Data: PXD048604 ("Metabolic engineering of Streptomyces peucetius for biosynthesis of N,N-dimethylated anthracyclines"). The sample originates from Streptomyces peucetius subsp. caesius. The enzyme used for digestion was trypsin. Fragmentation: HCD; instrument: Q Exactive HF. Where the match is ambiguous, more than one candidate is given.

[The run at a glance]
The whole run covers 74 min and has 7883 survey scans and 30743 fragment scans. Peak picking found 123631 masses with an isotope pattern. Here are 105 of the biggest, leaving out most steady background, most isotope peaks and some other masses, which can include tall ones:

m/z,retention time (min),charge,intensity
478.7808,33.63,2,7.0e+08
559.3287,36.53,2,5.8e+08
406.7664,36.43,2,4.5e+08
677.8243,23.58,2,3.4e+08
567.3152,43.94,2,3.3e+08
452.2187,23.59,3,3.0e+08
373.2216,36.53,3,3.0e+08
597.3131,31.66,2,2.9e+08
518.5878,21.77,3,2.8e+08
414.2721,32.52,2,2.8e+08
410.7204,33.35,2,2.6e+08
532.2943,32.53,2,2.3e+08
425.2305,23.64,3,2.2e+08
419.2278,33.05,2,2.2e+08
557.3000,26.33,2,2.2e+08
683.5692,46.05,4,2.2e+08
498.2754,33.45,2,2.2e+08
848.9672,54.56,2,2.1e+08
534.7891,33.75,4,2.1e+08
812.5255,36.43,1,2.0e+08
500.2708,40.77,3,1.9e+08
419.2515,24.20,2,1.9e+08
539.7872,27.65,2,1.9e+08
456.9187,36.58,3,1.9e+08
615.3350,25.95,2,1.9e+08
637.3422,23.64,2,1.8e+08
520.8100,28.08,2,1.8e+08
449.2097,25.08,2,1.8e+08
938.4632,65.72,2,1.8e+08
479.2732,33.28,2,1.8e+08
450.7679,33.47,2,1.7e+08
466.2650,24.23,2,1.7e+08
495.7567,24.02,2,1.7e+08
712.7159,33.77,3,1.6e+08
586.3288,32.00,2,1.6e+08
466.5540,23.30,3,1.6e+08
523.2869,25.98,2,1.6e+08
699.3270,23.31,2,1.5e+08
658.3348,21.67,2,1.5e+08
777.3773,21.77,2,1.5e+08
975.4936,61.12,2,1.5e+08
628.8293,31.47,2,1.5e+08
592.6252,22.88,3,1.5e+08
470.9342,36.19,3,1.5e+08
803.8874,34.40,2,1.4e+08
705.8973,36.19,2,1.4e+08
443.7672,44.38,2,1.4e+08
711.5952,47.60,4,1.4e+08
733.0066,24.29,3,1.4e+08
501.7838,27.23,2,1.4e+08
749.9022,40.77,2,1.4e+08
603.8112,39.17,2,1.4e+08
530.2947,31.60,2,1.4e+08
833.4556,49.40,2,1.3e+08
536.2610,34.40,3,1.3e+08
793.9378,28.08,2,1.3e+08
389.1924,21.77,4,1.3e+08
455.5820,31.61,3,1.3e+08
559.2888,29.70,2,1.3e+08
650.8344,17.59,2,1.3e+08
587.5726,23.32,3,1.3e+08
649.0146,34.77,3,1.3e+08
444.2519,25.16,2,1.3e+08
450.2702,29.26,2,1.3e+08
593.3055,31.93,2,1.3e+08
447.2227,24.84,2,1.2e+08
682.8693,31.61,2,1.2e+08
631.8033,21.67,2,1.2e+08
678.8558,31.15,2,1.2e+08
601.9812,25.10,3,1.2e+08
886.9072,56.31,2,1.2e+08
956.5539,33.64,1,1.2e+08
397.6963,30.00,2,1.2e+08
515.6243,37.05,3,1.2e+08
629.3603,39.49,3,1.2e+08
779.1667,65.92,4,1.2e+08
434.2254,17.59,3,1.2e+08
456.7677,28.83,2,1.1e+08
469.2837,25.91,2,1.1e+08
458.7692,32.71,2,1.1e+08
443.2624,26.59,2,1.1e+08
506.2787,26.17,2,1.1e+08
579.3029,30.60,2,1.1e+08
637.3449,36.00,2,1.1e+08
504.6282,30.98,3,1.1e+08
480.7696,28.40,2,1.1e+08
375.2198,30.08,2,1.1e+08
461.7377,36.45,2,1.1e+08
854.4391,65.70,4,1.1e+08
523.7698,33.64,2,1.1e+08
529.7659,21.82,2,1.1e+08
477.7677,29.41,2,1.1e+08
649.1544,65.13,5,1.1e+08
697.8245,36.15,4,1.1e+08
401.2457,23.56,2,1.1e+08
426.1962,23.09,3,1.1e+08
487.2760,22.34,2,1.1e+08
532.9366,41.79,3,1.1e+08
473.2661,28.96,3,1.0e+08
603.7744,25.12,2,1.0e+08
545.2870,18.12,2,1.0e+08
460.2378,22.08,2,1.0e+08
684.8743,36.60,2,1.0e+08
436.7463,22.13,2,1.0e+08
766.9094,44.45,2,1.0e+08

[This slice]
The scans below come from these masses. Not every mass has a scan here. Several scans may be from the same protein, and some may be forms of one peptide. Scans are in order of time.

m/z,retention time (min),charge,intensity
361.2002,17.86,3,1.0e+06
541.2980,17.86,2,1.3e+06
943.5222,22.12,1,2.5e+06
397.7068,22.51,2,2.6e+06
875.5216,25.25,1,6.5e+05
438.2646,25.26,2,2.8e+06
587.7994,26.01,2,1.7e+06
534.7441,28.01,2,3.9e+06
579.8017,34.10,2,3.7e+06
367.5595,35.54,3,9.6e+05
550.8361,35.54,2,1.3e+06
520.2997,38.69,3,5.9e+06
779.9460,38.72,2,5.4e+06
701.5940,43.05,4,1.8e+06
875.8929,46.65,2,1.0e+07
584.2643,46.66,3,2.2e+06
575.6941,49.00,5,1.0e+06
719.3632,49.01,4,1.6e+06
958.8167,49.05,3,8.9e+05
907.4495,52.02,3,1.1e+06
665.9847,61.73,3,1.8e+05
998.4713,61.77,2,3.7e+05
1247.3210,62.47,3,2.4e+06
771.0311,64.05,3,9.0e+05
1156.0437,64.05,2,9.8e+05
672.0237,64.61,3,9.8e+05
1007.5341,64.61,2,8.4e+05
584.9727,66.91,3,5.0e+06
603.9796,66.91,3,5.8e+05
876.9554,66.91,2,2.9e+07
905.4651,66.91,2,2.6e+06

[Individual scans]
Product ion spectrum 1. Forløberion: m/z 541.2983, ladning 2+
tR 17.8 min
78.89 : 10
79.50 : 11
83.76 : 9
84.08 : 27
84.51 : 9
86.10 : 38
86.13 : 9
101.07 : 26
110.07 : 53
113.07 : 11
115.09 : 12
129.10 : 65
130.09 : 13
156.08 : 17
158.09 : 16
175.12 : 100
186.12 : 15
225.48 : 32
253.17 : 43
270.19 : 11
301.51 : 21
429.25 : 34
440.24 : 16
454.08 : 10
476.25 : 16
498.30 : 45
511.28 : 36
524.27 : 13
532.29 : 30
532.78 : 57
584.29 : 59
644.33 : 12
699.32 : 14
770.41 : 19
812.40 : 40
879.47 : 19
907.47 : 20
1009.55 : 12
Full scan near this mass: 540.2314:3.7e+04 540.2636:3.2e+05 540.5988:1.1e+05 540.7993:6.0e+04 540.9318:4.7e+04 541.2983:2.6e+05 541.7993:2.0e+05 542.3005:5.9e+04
Explained peaks: 175.12 [y1] | 440.24 [y3] | 584.29 [y5] | 699.32 [y6] | 812.40 [y7] | 270.19 [b2] | 498.30 [b4] | 770.41 [b7] | 907.47 [b8] | 158.09 [y1-NH3] | 476.25 [y8-NH3++] | 253.17 [b2-NH3] | 532.29 [prec-H2O++] | 532.78 [prec-NH3++] | 86.10 [L/I immonium] | 101.07 [Q immonium] | 110.07 [H immonium]
Proposed peptide: IRLDGSQHR, 0.99

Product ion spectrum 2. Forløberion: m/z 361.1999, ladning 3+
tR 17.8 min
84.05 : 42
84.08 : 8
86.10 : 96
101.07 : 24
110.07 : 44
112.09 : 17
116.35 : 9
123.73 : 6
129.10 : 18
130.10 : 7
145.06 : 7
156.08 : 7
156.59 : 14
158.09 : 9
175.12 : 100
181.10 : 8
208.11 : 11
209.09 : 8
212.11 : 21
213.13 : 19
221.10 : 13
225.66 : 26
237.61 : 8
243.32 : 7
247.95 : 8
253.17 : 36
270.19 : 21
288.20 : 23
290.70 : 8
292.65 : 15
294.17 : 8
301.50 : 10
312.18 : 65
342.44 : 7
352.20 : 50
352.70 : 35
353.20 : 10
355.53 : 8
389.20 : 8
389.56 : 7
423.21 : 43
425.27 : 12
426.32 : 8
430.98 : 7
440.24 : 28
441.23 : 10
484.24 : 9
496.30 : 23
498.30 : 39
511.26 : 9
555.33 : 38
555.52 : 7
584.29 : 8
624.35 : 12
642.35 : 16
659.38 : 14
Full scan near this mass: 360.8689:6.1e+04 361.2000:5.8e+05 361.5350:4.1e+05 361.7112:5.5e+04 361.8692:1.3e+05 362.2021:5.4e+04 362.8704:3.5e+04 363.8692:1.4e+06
The same neutral mass as scan 1, in a different charge state and at about the same time. The peaks in common include scan 1's b2, b4, y1, y3 and y5.
Explained peaks: 175.12 [y1] | 312.18 [y2] | 156.59 [y2++] | 440.24 [y3] | 584.29 [y5] | 292.65 [y5++] | 270.19 [b2] | 498.30 [b4] | 555.33 [b5] | 642.35 [b6] | 158.09 [y1-NH3] | 294.17 [y2-H2O] | 423.21 [y3-NH3] | 212.11 [y3-NH3++] | 253.17 [b2-NH3] | 624.35 [b6-H2O] | 145.06 [int. GS] | 84.05 [Q-NH3 immonium] | 86.10 [L/I immonium] | 101.07 [Q immonium] | 110.07 [H immonium] | 112.09 [R-NH3 immonium]
Proposed peptide: IRLDGSQHR, 0.99

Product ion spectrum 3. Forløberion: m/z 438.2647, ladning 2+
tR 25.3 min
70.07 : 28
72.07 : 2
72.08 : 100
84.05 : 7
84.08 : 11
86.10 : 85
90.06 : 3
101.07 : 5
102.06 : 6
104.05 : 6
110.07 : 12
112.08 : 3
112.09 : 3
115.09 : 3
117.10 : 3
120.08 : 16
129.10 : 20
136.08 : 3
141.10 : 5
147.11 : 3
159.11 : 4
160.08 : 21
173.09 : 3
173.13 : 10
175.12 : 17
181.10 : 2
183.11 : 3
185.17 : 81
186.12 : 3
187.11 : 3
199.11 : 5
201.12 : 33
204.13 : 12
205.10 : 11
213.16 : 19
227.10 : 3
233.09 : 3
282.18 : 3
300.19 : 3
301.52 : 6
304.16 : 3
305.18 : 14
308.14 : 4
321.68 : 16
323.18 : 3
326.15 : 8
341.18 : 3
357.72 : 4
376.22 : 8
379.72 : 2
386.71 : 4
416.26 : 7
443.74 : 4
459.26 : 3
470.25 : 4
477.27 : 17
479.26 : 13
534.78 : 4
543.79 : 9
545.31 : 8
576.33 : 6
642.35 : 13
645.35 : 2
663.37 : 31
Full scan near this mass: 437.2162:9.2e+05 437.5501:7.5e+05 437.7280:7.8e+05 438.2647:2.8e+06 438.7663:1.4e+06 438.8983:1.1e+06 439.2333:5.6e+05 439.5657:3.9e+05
Explained peaks: 147.11 [y1] | 204.13 [y2] | 305.18 [y3] | 376.22 [y4] | 477.27 [y5] | 576.33 [y6] | 663.37 [y7] | 213.16 [b2] | 300.19 [b3] | 129.10 [y1-H2O] | 186.12 [y2-H2O] | 187.11 [y2-NH3] | 459.26 [y5-H2O] | 645.35 [y7-H2O] | 323.18 [y7-H2O++] | 379.72 [y8-H2O++] | 282.18 [b3-H2O] | 185.17 [a2] | 173.09 [int. TA] | 173.13 [int. LS-CO] | 183.11 [int. LS-H2O] | 201.12 [int. LS] | 72.08 [V immonium] | 84.08 [K-NH3 immonium] | 86.10 [L/I immonium]
Proposed peptide: VLSVTATGK, 0.99

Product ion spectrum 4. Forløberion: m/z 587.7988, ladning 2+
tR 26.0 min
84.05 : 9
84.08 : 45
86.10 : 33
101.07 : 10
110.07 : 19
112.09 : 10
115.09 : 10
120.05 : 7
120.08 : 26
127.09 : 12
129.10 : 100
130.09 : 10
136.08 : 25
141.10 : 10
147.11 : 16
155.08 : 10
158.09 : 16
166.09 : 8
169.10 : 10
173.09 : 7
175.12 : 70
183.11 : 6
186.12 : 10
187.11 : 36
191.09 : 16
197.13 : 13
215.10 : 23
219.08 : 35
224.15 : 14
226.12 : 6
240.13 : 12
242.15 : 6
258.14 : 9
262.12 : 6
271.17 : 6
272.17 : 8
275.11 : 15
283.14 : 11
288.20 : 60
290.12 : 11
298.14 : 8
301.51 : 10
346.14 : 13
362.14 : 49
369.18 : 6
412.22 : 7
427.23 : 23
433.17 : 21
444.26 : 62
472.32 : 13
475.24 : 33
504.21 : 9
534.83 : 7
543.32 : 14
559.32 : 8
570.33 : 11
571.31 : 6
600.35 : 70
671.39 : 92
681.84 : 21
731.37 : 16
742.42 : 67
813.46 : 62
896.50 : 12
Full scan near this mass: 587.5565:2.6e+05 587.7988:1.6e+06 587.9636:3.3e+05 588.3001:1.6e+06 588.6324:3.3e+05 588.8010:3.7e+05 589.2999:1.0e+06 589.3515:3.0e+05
Explained peaks: 175.12 [y1] | 444.26 [y4] | 543.32 [y5] | 600.35 [y6] | 671.39 [y7] | 742.42 [y8] | 813.46 [y9] | 215.10 [b2] | 362.14 [b3] | 433.17 [b4] | 504.21 [b5] | 158.09 [y1-NH3] | 427.23 [y4-NH3] | 896.50 [y10-CH4SO] | 298.14 [b3-CH4SO] | 369.18 [b4-CH4SO] | 187.11 [a2] | 155.08 [int. TA-H2O] | 173.09 [int. TA] | 191.09 [int. M[+15.9949]A-CO] | 197.13 [int. VP] | 219.08 [int. M[+15.9949]A] | 290.12 [int. M[+15.9949]AA] | 112.09 [R-NH3 immonium]
Proposed peptide: DVM[+15.9949]AAAGVPTAR, 0.99

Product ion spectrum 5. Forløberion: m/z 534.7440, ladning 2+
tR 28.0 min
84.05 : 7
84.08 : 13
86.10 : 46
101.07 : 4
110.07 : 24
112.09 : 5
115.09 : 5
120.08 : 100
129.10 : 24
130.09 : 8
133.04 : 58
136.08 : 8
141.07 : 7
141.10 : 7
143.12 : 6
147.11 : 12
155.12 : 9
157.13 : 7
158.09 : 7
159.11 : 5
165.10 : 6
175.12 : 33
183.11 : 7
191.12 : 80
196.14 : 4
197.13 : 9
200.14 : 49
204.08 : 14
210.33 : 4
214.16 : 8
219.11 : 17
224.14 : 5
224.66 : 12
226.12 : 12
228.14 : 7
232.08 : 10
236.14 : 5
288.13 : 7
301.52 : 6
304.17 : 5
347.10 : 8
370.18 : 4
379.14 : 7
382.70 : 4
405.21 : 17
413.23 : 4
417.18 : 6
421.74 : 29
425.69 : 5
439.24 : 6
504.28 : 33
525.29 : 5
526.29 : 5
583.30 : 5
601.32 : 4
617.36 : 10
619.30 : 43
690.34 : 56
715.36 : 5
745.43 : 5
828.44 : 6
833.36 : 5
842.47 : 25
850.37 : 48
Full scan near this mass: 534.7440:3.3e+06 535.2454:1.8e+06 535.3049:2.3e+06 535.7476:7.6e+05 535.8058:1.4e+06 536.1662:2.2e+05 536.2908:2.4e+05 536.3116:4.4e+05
Explained peaks: no assignments
Proposed peptide: unassigned

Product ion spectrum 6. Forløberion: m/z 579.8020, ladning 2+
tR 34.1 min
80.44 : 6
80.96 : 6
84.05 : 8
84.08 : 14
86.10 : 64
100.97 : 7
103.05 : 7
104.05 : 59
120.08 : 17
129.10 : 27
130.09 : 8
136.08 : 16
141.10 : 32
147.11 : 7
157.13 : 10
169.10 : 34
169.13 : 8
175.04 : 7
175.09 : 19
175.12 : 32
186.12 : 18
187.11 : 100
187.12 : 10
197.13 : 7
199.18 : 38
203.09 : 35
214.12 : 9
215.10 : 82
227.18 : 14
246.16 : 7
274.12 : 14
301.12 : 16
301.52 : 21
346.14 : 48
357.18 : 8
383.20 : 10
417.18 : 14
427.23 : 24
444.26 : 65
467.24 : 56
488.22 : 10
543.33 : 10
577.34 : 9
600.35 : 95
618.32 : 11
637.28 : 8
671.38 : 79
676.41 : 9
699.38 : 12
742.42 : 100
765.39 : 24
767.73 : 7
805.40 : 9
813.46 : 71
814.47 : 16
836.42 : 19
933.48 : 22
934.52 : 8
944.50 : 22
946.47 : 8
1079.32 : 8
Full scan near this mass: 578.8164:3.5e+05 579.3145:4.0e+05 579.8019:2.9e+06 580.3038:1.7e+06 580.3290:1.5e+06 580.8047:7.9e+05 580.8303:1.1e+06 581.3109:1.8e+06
Relative to scan 4, this peptide measures about 15.99 Da lighter. Shared peaks include that scan's b2, y1, y4, y5, y6, y7, y8 and y9. Moved by the same mass: scan 4's b3 to 346.14, b4 to 417.18.
Explained peaks: 175.12 [y1] | 246.16 [y2] | 444.26 [y4] | 543.33 [y5] | 600.35 [y6] | 671.38 [y7] | 742.42 [y8] | 813.46 [y9] | 944.50 [y10] | 215.10 [b2] | 346.14 [b3] | 417.18 [b4] | 427.23 [y4-NH3] | 187.11 [a2] | 169.13 [int. VP-CO] | 175.09 [int. MA-CO] | 197.13 [int. VP] | 203.09 [int. MA] | 214.12 [int. AAA] | 274.12 [int. MAA] | 104.05 [M immonium]
Proposed peptide: DVMAAAGVPTAR, 0.99

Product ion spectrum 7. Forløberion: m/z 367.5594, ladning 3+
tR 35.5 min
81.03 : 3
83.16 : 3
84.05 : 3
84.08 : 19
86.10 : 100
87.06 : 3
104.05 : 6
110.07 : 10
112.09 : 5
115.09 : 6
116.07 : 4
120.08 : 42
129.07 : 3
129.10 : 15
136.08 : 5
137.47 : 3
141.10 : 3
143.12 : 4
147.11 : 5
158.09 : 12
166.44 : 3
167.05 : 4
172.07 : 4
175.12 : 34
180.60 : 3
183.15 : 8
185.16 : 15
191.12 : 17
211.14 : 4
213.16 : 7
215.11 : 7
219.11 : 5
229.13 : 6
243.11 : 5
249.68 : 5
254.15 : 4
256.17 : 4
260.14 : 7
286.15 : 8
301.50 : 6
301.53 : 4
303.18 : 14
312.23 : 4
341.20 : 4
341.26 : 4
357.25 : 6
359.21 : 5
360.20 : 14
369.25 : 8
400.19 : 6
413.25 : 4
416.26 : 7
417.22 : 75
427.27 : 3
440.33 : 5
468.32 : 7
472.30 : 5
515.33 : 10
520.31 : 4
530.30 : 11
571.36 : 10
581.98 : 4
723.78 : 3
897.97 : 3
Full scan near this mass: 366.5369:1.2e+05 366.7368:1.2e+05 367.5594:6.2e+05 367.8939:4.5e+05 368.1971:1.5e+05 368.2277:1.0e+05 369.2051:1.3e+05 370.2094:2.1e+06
Explained peaks: 175.12 [y1] | 303.18 [y3] | 360.20 [y4] | 180.60 [y4++] | 417.22 [y5] | 530.30 [y6] | 260.14 [b2] | 359.21 [b3] | 472.30 [b4] | 571.36 [b5] | 158.09 [y1-NH3] | 229.13 [y2-NH3] | 286.15 [y3-NH3] | 400.19 [y5-NH3] | 341.20 [b3-H2O] | 129.07 [int. GA] | 172.07 [int. GGG] | 185.16 [int. VL-CO] | 213.16 [int. VL] | 243.11 [int. GGGA] | 312.23 [int. VLV] | 341.26 [int. KVL] | 440.33 [int. KVLV] | 84.08 [K-NH3 immonium] | 86.10 [L/I immonium] | 104.05 [M immonium] | 112.09 [R-NH3 immonium]
Proposed peptide: MKVLVIGGGAR, 0.99

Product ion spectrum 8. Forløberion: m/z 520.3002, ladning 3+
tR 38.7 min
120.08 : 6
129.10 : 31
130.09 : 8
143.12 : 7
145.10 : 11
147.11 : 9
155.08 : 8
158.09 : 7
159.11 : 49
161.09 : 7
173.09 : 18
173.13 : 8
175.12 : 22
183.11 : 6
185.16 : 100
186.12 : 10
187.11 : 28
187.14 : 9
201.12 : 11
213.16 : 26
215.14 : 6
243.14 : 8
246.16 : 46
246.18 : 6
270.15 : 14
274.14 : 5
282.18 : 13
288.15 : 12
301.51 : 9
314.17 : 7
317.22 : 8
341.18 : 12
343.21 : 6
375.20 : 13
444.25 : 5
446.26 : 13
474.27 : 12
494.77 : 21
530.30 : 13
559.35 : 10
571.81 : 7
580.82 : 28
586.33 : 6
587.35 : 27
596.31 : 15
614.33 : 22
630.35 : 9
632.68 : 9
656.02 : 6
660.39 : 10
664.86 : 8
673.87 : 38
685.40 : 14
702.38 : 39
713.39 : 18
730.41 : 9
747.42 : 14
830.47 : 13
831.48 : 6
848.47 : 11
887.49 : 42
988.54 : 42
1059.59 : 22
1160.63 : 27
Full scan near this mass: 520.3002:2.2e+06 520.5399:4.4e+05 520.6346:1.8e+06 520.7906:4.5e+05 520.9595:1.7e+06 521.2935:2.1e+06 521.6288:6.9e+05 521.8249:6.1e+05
Relative to scan 3, this peptide measures about 683.36 Da heavier. Recurring here: scan 3's b2. Shifted by that mass: scan 3's y1 to 830.47 (y7 here), y2 to 887.49 (y8 here), y3 to 988.54 (y9 here), y4 to 1059.59 (y10 here), y5 to 1160.63 (y11 here).
Explained peaks: 175.12 [y1] | 246.16 [y2] | 375.20 [y3] | 474.27 [y4] | 587.35 [y5] | 702.38 [y6] | 830.47 [y7] | 887.49 [y8] | 444.25 [y8++] | 988.54 [y9] | 494.77 [y9++] | 1059.59 [y10] | 530.30 [y10++] | 1160.63 [y11] | 580.82 [y11++] | 630.35 [y12++] | 673.87 [y13++] | 730.41 [y14++] | 213.16 [b2] | 158.09 [y1-NH3] | 571.81 [y11-H2O++] | 664.86 [y13-H2O++] | 282.18 [b3-H2O] | 185.16 [a2] | 145.10 [int. TA-CO] | 155.08 [int. TA-H2O] | 159.11 [int. SV-CO] | 173.09 [int. TA] | 173.13 [int. LS-CO] | 183.11 [int. LS-H2O] | 186.12 [int. GK] | 187.11 [int. SV] | 201.12 [int. LS] | 270.15 [int. SVT-H2O] | 274.14 [int. TAT] | 288.15 [int. SVT]
Proposed peptide: VLSVTATGKDLVEAR, 0.99

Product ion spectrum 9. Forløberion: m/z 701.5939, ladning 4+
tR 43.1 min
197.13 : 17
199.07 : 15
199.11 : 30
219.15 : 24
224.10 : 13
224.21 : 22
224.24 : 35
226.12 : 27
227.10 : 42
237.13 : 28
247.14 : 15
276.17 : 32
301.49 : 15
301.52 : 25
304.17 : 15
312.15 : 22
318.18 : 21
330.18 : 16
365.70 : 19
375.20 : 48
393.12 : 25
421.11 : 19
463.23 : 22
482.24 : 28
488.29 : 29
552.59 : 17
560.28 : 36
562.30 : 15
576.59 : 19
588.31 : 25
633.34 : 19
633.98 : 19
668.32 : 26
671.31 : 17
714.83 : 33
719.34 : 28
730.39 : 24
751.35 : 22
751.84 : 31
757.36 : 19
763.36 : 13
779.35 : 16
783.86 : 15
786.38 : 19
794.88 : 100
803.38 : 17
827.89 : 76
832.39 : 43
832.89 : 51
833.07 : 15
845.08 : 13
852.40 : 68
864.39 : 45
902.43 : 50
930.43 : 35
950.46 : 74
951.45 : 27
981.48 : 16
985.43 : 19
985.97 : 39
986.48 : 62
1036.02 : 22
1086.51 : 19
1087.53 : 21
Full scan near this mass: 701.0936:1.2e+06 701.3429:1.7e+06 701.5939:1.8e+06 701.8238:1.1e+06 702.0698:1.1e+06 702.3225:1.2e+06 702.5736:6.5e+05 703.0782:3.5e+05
Explained peaks: 482.24 [y4] | 668.32 [y5] | 588.31 [y9++] | 794.88 [y14++] | 852.40 [y15++] | 950.46 [y17++] | 633.98 [y17+++] | 902.43 [b9] | 757.36 [y13-H2O++] | 786.38 [y14-NH3++] | 981.48 [b10-H2O] | 312.15 [int. PVD] | 463.23 [int. PEVH] | 560.28 [int. PPEVH] | 562.30 [int. PEVHV] | 633.34 [int. PEVHVA]
Proposed peptide: DGPPEVHVAPVDGGPSDRLTHWGSYR selected as M+2, 0.90

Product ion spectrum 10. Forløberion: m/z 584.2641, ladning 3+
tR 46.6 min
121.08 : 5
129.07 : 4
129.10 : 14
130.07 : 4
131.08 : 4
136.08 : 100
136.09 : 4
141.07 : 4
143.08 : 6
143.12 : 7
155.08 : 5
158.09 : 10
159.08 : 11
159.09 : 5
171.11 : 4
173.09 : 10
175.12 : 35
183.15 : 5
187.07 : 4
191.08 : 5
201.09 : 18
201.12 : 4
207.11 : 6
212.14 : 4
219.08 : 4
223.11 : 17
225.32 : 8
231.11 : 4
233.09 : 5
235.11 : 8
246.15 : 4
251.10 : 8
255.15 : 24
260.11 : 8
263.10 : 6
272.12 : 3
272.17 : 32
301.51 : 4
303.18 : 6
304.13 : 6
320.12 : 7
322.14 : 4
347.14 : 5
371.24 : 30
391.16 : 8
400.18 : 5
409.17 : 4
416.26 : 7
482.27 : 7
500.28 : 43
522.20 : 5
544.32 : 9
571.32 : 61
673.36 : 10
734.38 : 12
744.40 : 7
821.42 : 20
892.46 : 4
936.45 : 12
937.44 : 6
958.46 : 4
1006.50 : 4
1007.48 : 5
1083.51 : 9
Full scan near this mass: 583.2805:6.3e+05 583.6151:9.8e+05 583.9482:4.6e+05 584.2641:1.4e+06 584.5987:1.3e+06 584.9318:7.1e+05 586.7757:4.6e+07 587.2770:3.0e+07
Explained peaks: 175.12 [y1] | 272.17 [y2] | 371.24 [y3] | 500.28 [y4] | 571.32 [y5] | 734.38 [y6] | 821.42 [y7] | 936.45 [y8] | 1083.51 [y9] | 159.08 [b2] | 322.14 [b3] | 409.17 [b4] | 158.09 [y1-NH3] | 255.15 [y2-NH3] | 482.27 [y4-H2O] | 141.07 [b2-H2O] | 304.13 [b3-H2O] | 391.16 [b4-H2O] | 522.20 [b5-H2O] | 131.08 [a2] | 191.08 [int. SM-CO] | 207.11 [int. YA-CO] | 219.08 [int. SM] | 223.11 [int. SY-CO] | 233.09 [int. SY-H2O] | 235.11 [int. YA] | 251.10 [int. SY] | 260.11 [int. MQ] | 263.10 [int. FD] | 347.14 [int. SMQ] | 136.08 [Y immonium]
Proposed peptide: ASYSMQFDSYAEVPR, 0.99
Probable second peptide in the scan: AEAGGVDAADFAEQLQR (3+), giving 201.09 [b2] | 272.12 [b3] | 303.18 [y2] | 416.26 [y3] | 544.32 [y4] | 673.36 [y5] | 744.40 [y6] | 1006.50 [y8]

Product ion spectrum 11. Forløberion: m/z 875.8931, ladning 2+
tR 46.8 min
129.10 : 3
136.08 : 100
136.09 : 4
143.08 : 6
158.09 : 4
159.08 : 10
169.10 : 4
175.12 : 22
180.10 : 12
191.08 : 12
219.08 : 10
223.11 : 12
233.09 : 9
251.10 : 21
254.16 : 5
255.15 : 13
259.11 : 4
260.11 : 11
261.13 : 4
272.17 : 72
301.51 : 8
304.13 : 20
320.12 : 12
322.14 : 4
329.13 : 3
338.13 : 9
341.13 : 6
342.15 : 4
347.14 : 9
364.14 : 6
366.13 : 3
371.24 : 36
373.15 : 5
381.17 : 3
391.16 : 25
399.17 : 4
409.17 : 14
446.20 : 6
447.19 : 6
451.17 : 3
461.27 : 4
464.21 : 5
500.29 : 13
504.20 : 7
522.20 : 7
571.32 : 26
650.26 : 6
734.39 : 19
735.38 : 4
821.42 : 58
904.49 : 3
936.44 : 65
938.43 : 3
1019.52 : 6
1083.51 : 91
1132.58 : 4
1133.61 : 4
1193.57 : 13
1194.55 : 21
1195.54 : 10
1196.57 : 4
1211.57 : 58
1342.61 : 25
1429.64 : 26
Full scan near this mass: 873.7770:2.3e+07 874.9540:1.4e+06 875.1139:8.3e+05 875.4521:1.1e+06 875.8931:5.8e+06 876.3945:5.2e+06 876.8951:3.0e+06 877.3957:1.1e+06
Same neutral mass as scan 10, in a different charge state and at about the same time. Shared peaks include that scan's y2, y3, y4, y5, y6, y7, y8 and y9.
Explained peaks: 175.12 [y1] | 272.17 [y2] | 371.24 [y3] | 500.29 [y4] | 571.32 [y5] | 734.39 [y6] | 821.42 [y7] | 936.44 [y8] | 1083.51 [y9] | 1211.57 [y10] | 1342.61 [y11] | 1429.64 [y12] | 159.08 [b2] | 322.14 [b3] | 409.17 [b4] | 158.09 [y1-NH3] | 254.16 [y2-H2O] | 255.15 [y2-NH3] | 1193.57 [y10-H2O] | 1194.55 [y10-NH3] | 304.13 [b3-H2O] | 391.16 [b4-H2O] | 522.20 [b5-H2O] | 650.26 [b6-H2O] | 191.08 [int. SM-CO] | 219.08 [int. SM] | 223.11 [int. SY-CO] | 233.09 [int. SY-H2O] | 251.10 [int. SY] | 260.11 [int. MQ] | 320.12 [int. SYS-H2O] | 329.13 [int. SMQ-H2O] | 338.13 [int. SYS] | 347.14 [int. SMQ] | 136.08 [Y immonium]
Proposed peptide: ASYSMQFDSYAEVPR, 0.99

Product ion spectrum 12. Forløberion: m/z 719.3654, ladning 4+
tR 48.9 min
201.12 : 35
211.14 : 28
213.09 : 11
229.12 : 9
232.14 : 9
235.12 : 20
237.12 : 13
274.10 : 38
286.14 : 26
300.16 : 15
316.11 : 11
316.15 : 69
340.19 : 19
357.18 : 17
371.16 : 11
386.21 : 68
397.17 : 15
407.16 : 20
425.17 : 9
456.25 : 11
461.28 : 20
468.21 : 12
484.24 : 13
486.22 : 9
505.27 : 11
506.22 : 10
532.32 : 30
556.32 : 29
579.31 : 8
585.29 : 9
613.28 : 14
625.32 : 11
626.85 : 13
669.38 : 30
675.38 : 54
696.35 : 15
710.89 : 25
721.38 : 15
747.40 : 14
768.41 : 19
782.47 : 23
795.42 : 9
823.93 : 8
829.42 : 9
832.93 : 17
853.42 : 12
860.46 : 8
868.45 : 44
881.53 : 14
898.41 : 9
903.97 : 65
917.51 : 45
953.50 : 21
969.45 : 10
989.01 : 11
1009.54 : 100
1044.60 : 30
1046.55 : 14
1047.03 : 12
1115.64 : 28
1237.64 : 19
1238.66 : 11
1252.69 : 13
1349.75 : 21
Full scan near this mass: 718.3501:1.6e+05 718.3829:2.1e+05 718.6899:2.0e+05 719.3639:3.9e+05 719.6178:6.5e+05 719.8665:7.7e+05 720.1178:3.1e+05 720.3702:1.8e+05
Explained peaks: 461.28 [y4] | 532.32 [y5] | 669.38 [y6] | 782.47 [y7] | 881.53 [y8] | 1044.60 [y9] | 1115.64 [y10] | 1252.69 [y11] | 626.85 [y11++] | 1349.75 [y12] | 675.38 [y12++] | 710.89 [y13++] | 768.41 [y14++] | 832.93 [y15++] | 868.45 [y16++] | 579.31 [y16+++] | 903.97 [y17++] | 953.50 [y18++] | 989.01 [y19++] | 1046.55 [y20++] | 274.10 [b3] | 371.16 [b4] | 484.24 [b5] | 613.28 [b6] | 898.41 [b9] | 969.45 [b10] | 823.93 [y15-H2O++] | 456.25 [a5] | 585.29 [a6] | 201.12 [int. LD-CO] | 211.14 [int. PI] | 213.09 [int. DP] | 229.12 [int. LD] | 235.12 [int. PH] | 286.14 [int. GLD] | 300.16 [int. IEG] | 316.11 [int. AED] | 340.19 [int. PIE] | 357.18 [int. GLDA] | 625.32 [int. PIEGLD]
Proposed peptide: TGDPIEGLDAVAAEDAPHAYVLHAGTKR, 0.99

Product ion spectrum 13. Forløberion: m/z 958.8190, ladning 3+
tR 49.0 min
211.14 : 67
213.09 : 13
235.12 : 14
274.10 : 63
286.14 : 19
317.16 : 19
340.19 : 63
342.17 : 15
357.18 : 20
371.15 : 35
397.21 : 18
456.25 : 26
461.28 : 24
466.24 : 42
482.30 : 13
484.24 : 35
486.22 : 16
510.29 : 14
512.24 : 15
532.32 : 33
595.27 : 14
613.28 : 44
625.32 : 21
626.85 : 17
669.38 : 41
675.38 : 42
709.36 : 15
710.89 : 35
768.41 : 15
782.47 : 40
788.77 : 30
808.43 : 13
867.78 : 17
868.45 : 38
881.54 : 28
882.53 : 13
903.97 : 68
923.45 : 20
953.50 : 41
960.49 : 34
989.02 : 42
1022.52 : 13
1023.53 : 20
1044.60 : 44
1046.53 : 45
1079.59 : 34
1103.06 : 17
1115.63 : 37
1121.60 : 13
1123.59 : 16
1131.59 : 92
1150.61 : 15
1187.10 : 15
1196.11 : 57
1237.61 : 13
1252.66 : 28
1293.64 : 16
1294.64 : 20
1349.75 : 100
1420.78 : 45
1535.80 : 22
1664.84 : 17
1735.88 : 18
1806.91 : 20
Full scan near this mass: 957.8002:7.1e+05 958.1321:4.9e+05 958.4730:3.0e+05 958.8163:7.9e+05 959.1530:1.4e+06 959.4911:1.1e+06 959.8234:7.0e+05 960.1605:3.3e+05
The same neutral mass as scan 12, in a different charge state and at about the same time. Shared peaks include that scan's y12++, y13++, y14++, y16++, y17++, y18++, y19++ and y20++.
Explained peaks: 461.28 [y4] | 532.32 [y5] | 669.38 [y6] | 782.47 [y7] | 881.54 [y8] | 1044.60 [y9] | 1115.63 [y10] | 626.85 [y11++] | 1349.75 [y12] | 675.38 [y12++] | 1420.78 [y13] | 710.89 [y13++] | 1535.80 [y14] | 768.41 [y14++] | 1664.84 [y15] | 1735.88 [y16] | 868.45 [y16++] | 1806.91 [y17] | 903.97 [y17++] | 953.50 [y18++] | 989.02 [y19++] | 1046.53 [y20++] | 1103.06 [y21++] | 1131.59 [y22++] | 1196.11 [y23++] | 1252.66 [y24++] | 867.78 [y25+++] | 274.10 [b3] | 371.15 [b4] | 484.24 [b5] | 613.28 [b6] | 1187.10 [y23-H2O++] | 595.27 [b6-H2O] | 456.25 [a5] | 211.14 [int. PI] | 213.09 [int. DP] | 235.12 [int. PH] | 286.14 [int. GLD] | 340.19 [int. PIE] | 357.18 [int. GLDA] | 397.21 [int. PIEG] | 510.29 [int. PIEGL] | 625.32 [int. PIEGLD]
Proposed peptide: TGDPIEGLDAVAAEDAPHAYVLHAGTKR, 0.99

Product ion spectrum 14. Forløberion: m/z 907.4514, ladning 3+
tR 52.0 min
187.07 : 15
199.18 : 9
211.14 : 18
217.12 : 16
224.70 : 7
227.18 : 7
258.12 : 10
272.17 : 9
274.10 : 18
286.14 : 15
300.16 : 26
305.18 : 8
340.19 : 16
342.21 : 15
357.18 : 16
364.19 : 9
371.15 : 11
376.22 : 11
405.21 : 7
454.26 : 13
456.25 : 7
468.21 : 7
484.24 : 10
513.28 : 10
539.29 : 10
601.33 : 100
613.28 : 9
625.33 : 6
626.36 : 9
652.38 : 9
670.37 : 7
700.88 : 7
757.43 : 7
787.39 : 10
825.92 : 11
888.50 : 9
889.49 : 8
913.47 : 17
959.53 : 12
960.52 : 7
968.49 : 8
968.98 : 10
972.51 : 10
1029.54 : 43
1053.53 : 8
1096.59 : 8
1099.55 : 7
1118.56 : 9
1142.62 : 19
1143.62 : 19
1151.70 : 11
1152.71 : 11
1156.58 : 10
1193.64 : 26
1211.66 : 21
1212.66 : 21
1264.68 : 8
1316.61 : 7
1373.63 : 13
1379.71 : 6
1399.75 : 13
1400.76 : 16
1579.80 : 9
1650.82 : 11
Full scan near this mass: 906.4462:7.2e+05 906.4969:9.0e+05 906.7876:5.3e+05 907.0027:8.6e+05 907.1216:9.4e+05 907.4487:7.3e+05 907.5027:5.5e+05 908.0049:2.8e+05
Explained peaks: 305.18 [y3] | 376.22 [y4] | 513.28 [y5] | 626.36 [y6] | 888.50 [y8] | 959.53 [y9] | 1096.59 [y10] | 1193.64 [y11] | 1264.68 [y12] | 1379.71 [y13] | 1579.80 [y15] | 1650.82 [y16] | 825.92 [y16++] | 968.49 [y19++] | 1053.53 [y21++] | 274.10 [b3] | 371.15 [b4] | 484.24 [b5] | 613.28 [b6] | 456.25 [a5] | 286.14 [int. GLD] | 300.16 [int. IEG] | 340.19 [int. PIE] | 357.18 [int. GLDA]
Proposed peptide: TGDPIEGLDAVAAEDAPHAYVLHAGTK selected as M+2, 0.99

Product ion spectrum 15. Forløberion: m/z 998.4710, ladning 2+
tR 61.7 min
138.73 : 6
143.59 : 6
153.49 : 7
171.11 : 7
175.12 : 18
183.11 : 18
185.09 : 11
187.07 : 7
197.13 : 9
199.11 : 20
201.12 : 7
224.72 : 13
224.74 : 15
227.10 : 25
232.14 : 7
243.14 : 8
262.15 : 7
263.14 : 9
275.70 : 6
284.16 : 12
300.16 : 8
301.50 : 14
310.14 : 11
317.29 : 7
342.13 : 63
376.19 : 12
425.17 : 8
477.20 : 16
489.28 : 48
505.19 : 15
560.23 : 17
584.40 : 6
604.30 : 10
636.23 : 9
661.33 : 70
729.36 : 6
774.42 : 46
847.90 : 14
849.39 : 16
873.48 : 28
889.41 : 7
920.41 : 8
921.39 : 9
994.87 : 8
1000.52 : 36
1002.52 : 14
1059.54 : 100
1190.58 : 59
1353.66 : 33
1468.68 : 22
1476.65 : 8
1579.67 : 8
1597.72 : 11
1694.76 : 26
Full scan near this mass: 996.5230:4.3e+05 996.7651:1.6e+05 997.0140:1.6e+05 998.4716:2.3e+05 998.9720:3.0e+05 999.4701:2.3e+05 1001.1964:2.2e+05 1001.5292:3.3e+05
Explained peaks: 175.12 [y1] | 262.15 [y2] | 376.19 [y3] | 489.28 [y4] | 604.30 [y5] | 661.33 [y6] | 774.42 [y7] | 873.48 [y8] | 1002.52 [y9] | 1059.54 [y10] | 1190.58 [y11] | 1353.66 [y12] | 1468.68 [y13] | 1597.72 [y14] | 1694.76 [y15] | 847.90 [y15++] | 201.12 [b2] | 889.41 [y16-H2O++] | 183.11 [b2-H2O] | 284.16 [b3-H2O] | 171.11 [int. IG] | 187.07 [int. GE] | 199.11 [int. TP] | 227.10 [int. PE] | 342.13 [int. PED] | 505.19 [int. PEDY] | 636.23 [int. PEDYM]
Proposed peptide: VTTPEDYMGEVIGDINSR, 0.99

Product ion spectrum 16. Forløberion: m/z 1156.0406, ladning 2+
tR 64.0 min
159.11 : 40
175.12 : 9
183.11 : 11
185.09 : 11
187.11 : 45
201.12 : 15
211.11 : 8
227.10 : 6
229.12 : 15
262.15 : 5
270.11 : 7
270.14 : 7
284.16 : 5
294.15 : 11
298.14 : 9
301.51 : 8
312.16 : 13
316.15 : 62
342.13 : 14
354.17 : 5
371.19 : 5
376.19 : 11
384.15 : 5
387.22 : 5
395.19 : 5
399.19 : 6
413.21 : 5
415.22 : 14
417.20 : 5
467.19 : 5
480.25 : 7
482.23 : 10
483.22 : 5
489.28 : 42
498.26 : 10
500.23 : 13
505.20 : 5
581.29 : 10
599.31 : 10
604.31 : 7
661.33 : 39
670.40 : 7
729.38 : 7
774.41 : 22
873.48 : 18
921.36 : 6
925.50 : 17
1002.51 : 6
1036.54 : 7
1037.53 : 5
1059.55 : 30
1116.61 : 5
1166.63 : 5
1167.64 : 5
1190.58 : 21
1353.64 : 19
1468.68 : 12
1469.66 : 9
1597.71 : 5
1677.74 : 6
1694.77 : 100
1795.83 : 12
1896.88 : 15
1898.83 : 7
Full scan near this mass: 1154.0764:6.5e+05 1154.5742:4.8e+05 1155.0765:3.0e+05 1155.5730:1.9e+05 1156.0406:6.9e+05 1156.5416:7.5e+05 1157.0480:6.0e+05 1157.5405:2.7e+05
Compared with scan 15, this peptide measures about 315.14 Da heavier. Recurring here: that scan's y7, y8, y10, y11, y12, y13, y14 and y15.
Explained peaks: 175.12 [y1] | 262.15 [y2] | 376.19 [y3] | 489.28 [y4] | 604.31 [y5] | 661.33 [y6] | 774.41 [y7] | 873.48 [y8] | 1059.55 [y10] | 1190.58 [y11] | 1353.64 [y12] | 1468.68 [y13] | 1597.71 [y14] | 1694.77 [y15] | 1795.83 [y16] | 1896.88 [y17] | 187.11 [b2] | 316.15 [b3] | 415.22 [b4] | 1677.74 [y15-NH3] | 298.14 [b3-H2O] | 498.26 [b5-H2O] | 599.31 [b6-H2O] | 159.11 [a2] | 387.22 [a4] | 183.11 [int. VT-H2O] | 201.12 [int. VT] | 211.11 [int. VE-H2O] | 227.10 [int. PE] | 229.12 [int. VE] | 342.13 [int. PED] | 505.20 [int. PEDY]
Proposed peptide: SVEVTTPEDYMGEVIGDINSR, 0.99

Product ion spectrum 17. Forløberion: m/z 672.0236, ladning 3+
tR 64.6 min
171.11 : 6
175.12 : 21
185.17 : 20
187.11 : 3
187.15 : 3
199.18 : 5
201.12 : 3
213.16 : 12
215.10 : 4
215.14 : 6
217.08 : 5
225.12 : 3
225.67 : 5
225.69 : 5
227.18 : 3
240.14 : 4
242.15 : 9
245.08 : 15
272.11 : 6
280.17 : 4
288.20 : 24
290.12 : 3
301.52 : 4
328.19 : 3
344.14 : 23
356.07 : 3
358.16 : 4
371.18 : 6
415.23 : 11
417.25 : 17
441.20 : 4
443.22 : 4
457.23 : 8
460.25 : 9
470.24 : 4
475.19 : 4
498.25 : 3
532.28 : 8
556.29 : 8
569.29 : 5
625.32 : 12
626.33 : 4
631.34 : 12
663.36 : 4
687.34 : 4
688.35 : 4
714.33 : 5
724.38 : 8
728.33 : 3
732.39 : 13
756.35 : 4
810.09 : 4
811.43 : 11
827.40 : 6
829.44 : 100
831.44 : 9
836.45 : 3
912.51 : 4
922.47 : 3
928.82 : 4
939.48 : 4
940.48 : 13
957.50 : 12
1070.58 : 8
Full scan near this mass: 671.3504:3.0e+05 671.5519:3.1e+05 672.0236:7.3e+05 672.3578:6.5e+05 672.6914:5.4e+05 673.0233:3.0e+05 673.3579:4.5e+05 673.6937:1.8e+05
Explained peaks: 175.12 [y1] | 288.20 [y2] | 417.25 [y3] | 532.28 [y4] | 631.34 [y5] | 732.39 [y6] | 829.44 [y7] | 415.23 [y7++] | 957.50 [y8] | 1070.58 [y9] | 213.16 [b2] | 328.19 [b3] | 457.23 [b4] | 556.29 [b5] | 687.34 [b6] | 811.43 [y7-H2O] | 939.48 [y8-H2O] | 940.48 [y8-NH3] | 470.24 [y8-H2O++] | 827.40 [b8-H2O] | 185.17 [a2] | 187.11 [int. SV] | 201.12 [int. TV] | 215.10 [int. VD] | 217.08 [int. DE-CO] | 242.15 [int. LQ] | 245.08 [int. DE] | 272.11 [int. MAS-H2O] | 290.12 [int. MAS] | 344.14 [int. VDE] | 358.16 [int. DEL] | 443.22 [int. VDEV] | 475.19 [int. DEVM]
Proposed peptide: LVDEVMASVLQPTVDELR, 0.99

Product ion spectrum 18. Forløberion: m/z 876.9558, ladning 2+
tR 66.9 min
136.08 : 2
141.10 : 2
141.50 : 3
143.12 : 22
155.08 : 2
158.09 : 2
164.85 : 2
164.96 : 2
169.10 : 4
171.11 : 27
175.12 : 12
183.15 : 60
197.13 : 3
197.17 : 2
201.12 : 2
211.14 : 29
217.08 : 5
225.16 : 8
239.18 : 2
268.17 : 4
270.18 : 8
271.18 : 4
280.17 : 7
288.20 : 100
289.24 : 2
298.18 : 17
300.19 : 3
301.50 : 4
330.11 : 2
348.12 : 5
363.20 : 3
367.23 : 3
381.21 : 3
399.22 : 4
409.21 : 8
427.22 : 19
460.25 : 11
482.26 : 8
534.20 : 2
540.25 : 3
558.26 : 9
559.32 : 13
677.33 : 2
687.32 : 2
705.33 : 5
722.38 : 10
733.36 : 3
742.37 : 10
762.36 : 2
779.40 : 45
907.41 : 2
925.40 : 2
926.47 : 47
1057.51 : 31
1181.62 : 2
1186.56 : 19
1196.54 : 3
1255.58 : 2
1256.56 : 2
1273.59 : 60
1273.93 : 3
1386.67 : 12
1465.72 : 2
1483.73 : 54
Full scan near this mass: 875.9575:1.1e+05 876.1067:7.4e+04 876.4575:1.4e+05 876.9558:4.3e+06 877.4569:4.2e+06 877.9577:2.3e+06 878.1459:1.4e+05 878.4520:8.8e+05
Explained peaks: 175.12 [y1] | 288.20 [y2] | 460.25 [y4] | 559.32 [y5] | 722.38 [y6] | 779.40 [y7] | 926.47 [y8] | 1057.51 [y9] | 1186.56 [y10] | 1273.59 [y11] | 1386.67 [y12] | 1483.73 [y13] | 742.37 [y13++] | 171.11 [b2] | 270.18 [b3] | 367.23 [b4] | 1465.72 [b14] | 158.09 [y1-NH3] | 271.18 [y2-NH3] | 1255.58 [y11-H2O] | 1256.56 [y11-NH3] | 733.36 [y13-H2O++] | 143.12 [a2] | 183.15 [int. PL-CO] | 197.13 [int. VP] | 201.12 [int. LS] | 211.14 [int. PL] | 217.08 [int. SE] | 280.17 [int. PLS-H2O] | 298.18 [int. PLS] | 330.11 [int. SEM-H2O] | 348.12 [int. SEM] | 427.22 [int. PLSE] | 558.26 [int. PLSEM] | 136.08 [Y immonium]
Proposed peptide: GLVPLSEMFGYVGDLR, 0.99

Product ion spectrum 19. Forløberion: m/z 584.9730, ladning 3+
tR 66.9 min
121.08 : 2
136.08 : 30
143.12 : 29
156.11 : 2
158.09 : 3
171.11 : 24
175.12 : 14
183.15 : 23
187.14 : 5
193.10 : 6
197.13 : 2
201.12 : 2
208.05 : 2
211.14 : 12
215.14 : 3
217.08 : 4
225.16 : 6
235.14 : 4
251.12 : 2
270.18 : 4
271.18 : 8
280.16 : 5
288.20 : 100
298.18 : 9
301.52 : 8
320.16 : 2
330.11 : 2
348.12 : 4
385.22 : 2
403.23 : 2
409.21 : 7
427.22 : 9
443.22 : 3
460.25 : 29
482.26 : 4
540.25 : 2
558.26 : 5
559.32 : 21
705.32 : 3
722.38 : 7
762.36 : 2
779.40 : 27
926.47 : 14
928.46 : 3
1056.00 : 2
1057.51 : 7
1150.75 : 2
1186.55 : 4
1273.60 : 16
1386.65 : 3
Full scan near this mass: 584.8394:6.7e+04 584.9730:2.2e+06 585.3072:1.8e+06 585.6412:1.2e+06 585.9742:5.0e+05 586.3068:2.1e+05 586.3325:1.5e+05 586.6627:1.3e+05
Same neutral mass as scan 18, at another charge and at about the same time. The peaks in common include that scan's y5, y6, y7, y8, y9, y10, y11 and y12.
Explained peaks: 175.12 [y1] | 288.20 [y2] | 403.23 [y3] | 460.25 [y4] | 559.32 [y5] | 280.16 [y5++] | 722.38 [y6] | 779.40 [y7] | 926.47 [y8] | 1057.51 [y9] | 1186.55 [y10] | 1273.60 [y11] | 1386.65 [y12] | 171.11 [b2] | 270.18 [b3] | 158.09 [y1-NH3] | 271.18 [y2-NH3] | 385.22 [y3-H2O] | 443.22 [y4-NH3] | 143.12 [a2] | 183.15 [int. PL-CO] | 197.13 [int. VP] | 201.12 [int. LS] | 211.14 [int. PL] | 217.08 [int. SE] | 298.18 [int. PLS] | 330.11 [int. SEM-H2O] | 348.12 [int. SEM] | 427.22 [int. PLSE] | 558.26 [int. PLSEM] | 136.08 [Y immonium]
Proposed peptide: GLVPLSEMFGYVGDLR, 0.99

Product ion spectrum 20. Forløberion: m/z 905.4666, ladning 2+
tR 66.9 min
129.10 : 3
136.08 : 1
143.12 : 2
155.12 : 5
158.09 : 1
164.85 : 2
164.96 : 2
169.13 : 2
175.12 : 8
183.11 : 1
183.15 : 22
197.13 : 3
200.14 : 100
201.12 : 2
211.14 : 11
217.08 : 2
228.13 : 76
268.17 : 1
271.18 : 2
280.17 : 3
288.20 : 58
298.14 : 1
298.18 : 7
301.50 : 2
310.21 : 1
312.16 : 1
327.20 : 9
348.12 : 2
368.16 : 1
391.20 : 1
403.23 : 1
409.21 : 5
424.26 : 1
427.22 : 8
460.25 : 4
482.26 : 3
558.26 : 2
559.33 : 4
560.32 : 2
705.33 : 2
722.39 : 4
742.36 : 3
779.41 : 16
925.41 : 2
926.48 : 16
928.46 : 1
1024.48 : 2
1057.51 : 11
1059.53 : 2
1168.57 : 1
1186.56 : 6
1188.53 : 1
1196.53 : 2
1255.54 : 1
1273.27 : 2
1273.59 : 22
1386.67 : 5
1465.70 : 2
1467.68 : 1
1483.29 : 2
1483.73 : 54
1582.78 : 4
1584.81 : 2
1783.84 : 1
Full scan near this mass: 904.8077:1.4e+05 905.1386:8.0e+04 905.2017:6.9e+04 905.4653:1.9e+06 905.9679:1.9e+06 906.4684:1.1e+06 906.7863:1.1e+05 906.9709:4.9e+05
Compared with scan 19, this peptide measures about 57.02 Da heavier. Shared peaks include scan 19's y5, y6, y7, y8, y9, y10, y11 and y12. Moved by the same mass: scan 19's b2 to 228.13, b3 to 327.20.
Explained peaks: 175.12 [y1] | 288.20 [y2] | 403.23 [y3] | 460.25 [y4] | 559.33 [y5] | 722.39 [y6] | 779.41 [y7] | 926.48 [y8] | 1057.51 [y9] | 1186.56 [y10] | 1273.59 [y11] | 1386.67 [y12] | 1483.73 [y13] | 742.36 [y13++] | 1582.78 [y14] | 228.13 [b2] | 327.20 [b3] | 424.26 [b4] | 158.09 [y1-NH3] | 271.18 [y2-NH3] | 1465.70 [y13-H2O] | 200.14 [a2] | 169.13 [int. VP-CO] | 183.11 [int. LS-H2O] | 183.15 [int. PL-CO] | 197.13 [int. VP] | 201.12 [int. LS] | 211.14 [int. PL] | 217.08 [int. SE] | 280.17 [int. PLS-H2O] | 298.18 [int. PLS] | 310.21 [int. LVP] | 348.12 [int. SEM] | 368.16 [int. FGY] | 427.22 [int. PLSE] | 558.26 [int. PLSEM] | 705.33 [int. PLSEMF] | 136.08 [Y immonium]
Proposed peptide: [+57.0215]-GLVPLSEMFGYVGDLR, 0.70

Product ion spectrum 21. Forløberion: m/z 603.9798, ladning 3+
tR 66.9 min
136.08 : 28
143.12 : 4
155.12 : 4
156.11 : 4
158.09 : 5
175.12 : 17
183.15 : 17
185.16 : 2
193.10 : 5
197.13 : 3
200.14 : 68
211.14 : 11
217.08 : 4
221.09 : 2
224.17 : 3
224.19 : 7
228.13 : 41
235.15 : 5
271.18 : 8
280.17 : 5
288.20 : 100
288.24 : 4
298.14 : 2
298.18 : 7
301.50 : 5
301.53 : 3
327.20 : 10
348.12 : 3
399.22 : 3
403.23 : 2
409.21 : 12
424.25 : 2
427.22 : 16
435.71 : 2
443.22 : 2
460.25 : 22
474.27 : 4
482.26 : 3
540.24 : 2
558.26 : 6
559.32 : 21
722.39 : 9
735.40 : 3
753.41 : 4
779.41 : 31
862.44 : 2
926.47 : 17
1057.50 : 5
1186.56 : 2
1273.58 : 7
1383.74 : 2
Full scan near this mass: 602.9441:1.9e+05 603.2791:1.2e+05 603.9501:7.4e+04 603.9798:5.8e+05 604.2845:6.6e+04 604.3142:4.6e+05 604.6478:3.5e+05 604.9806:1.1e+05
Relative to scan 19, the neutral mass is about 57.02 Da heavier. Recurring here: that scan's y5, y5++, y6, y7, y8, y9, y10 and y11. Moved by the same mass: scan 19's b2 to 228.13, b3 to 327.20.
Explained peaks: 175.12 [y1] | 288.20 [y2] | 403.23 [y3] | 460.25 [y4] | 559.32 [y5] | 280.17 [y5++] | 722.39 [y6] | 779.41 [y7] | 926.47 [y8] | 1057.50 [y9] | 1186.56 [y10] | 1273.58 [y11] | 228.13 [b2] | 327.20 [b3] | 424.25 [b4] | 753.41 [b7] | 158.09 [y1-NH3] | 271.18 [y2-NH3] | 443.22 [y4-NH3] | 735.40 [b7-H2O] | 200.14 [a2] | 183.15 [int. PL-CO] | 193.10 [int. GY-CO] | 197.13 [int. VP] | 211.14 [int. PL] | 217.08 [int. SE] | 221.09 [int. GY] | 298.18 [int. PLS] | 348.12 [int. SEM] | 427.22 [int. PLSE] | 558.26 [int. PLSEM] | 136.08 [Y immonium]
Proposed peptide: [+57.0215]-GLVPLSEMFGYVGDLR, 0.75

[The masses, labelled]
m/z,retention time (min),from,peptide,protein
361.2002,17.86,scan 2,IRLDGSQHR,purD
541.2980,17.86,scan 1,IRLDGSQHR,purD
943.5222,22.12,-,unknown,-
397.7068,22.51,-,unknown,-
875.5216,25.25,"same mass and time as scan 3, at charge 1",VLSVTATGK,purD
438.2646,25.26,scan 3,VLSVTATGK,purD
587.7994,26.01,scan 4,DVM[+15.9949]AAAGVPTAR,purD
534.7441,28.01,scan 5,unknown,-
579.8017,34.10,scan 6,DVMAAAGVPTAR,purD
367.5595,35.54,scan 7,MKVLVIGGGAR,purD
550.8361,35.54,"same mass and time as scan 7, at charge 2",MKVLVIGGGAR,purD
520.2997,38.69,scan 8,VLSVTATGKDLVEAR,purD
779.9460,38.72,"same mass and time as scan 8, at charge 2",VLSVTATGKDLVEAR,purD
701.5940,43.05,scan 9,DGPPEVHVAPVDGGPSDRLTHWGSYR selected as M+2,-
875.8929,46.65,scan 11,ASYSMQFDSYAEVPR,fusA
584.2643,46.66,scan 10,ASYSMQFDSYAEVPR,fusA
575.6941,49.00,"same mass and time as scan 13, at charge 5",TGDPIEGLDAVAAEDAPHAYVLHAGTKR,purD
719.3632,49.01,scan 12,TGDPIEGLDAVAAEDAPHAYVLHAGTKR,purD
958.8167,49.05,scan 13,TGDPIEGLDAVAAEDAPHAYVLHAGTKR,purD
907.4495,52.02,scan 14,TGDPIEGLDAVAAEDAPHAYVLHAGTK selected as M+2,purD
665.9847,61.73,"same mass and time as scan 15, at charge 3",VTTPEDYMGEVIGDINSR,fusA
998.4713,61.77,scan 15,VTTPEDYMGEVIGDINSR,fusA
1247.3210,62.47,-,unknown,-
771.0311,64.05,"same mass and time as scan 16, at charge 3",SVEVTTPEDYMGEVIGDINSR,fusA
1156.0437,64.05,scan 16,SVEVTTPEDYMGEVIGDINSR,fusA
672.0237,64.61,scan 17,LVDEVMASVLQPTVDELR,purD
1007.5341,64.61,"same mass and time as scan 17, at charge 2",LVDEVMASVLQPTVDELR,purD
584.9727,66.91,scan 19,GLVPLSEMFGYVGDLR,fusA
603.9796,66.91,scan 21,[+57.0215]-GLVPLSEMFGYVGDLR (uncertain),"fusA, if the peptide is right"
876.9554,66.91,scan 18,GLVPLSEMFGYVGDLR,fusA
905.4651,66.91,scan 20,[+57.0215]-GLVPLSEMFGYVGDLR (uncertain),"fusA, if the peptide is right"

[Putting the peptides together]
- Scans 1, 2, 3, 4, 6, 7, 8, 12, 13, 14 and 17: 8 peptides of Phosphoribosylamine--glycine ligase (purD, A0ABY6IAW5). These scans cover residues 1-11, 108-119, 231-248, 335-362, 374-388 and 398-406 of its 416 residues.
- Scans 10, 11, 15, 16, 18 and 19: 4 peptides of Elongation factor G (fusA, A0ABY6IAE1). These scans cover residues 621-641, 659-674 and 681-695 of its 708 residues. Scans 20 and 21 may belong here too.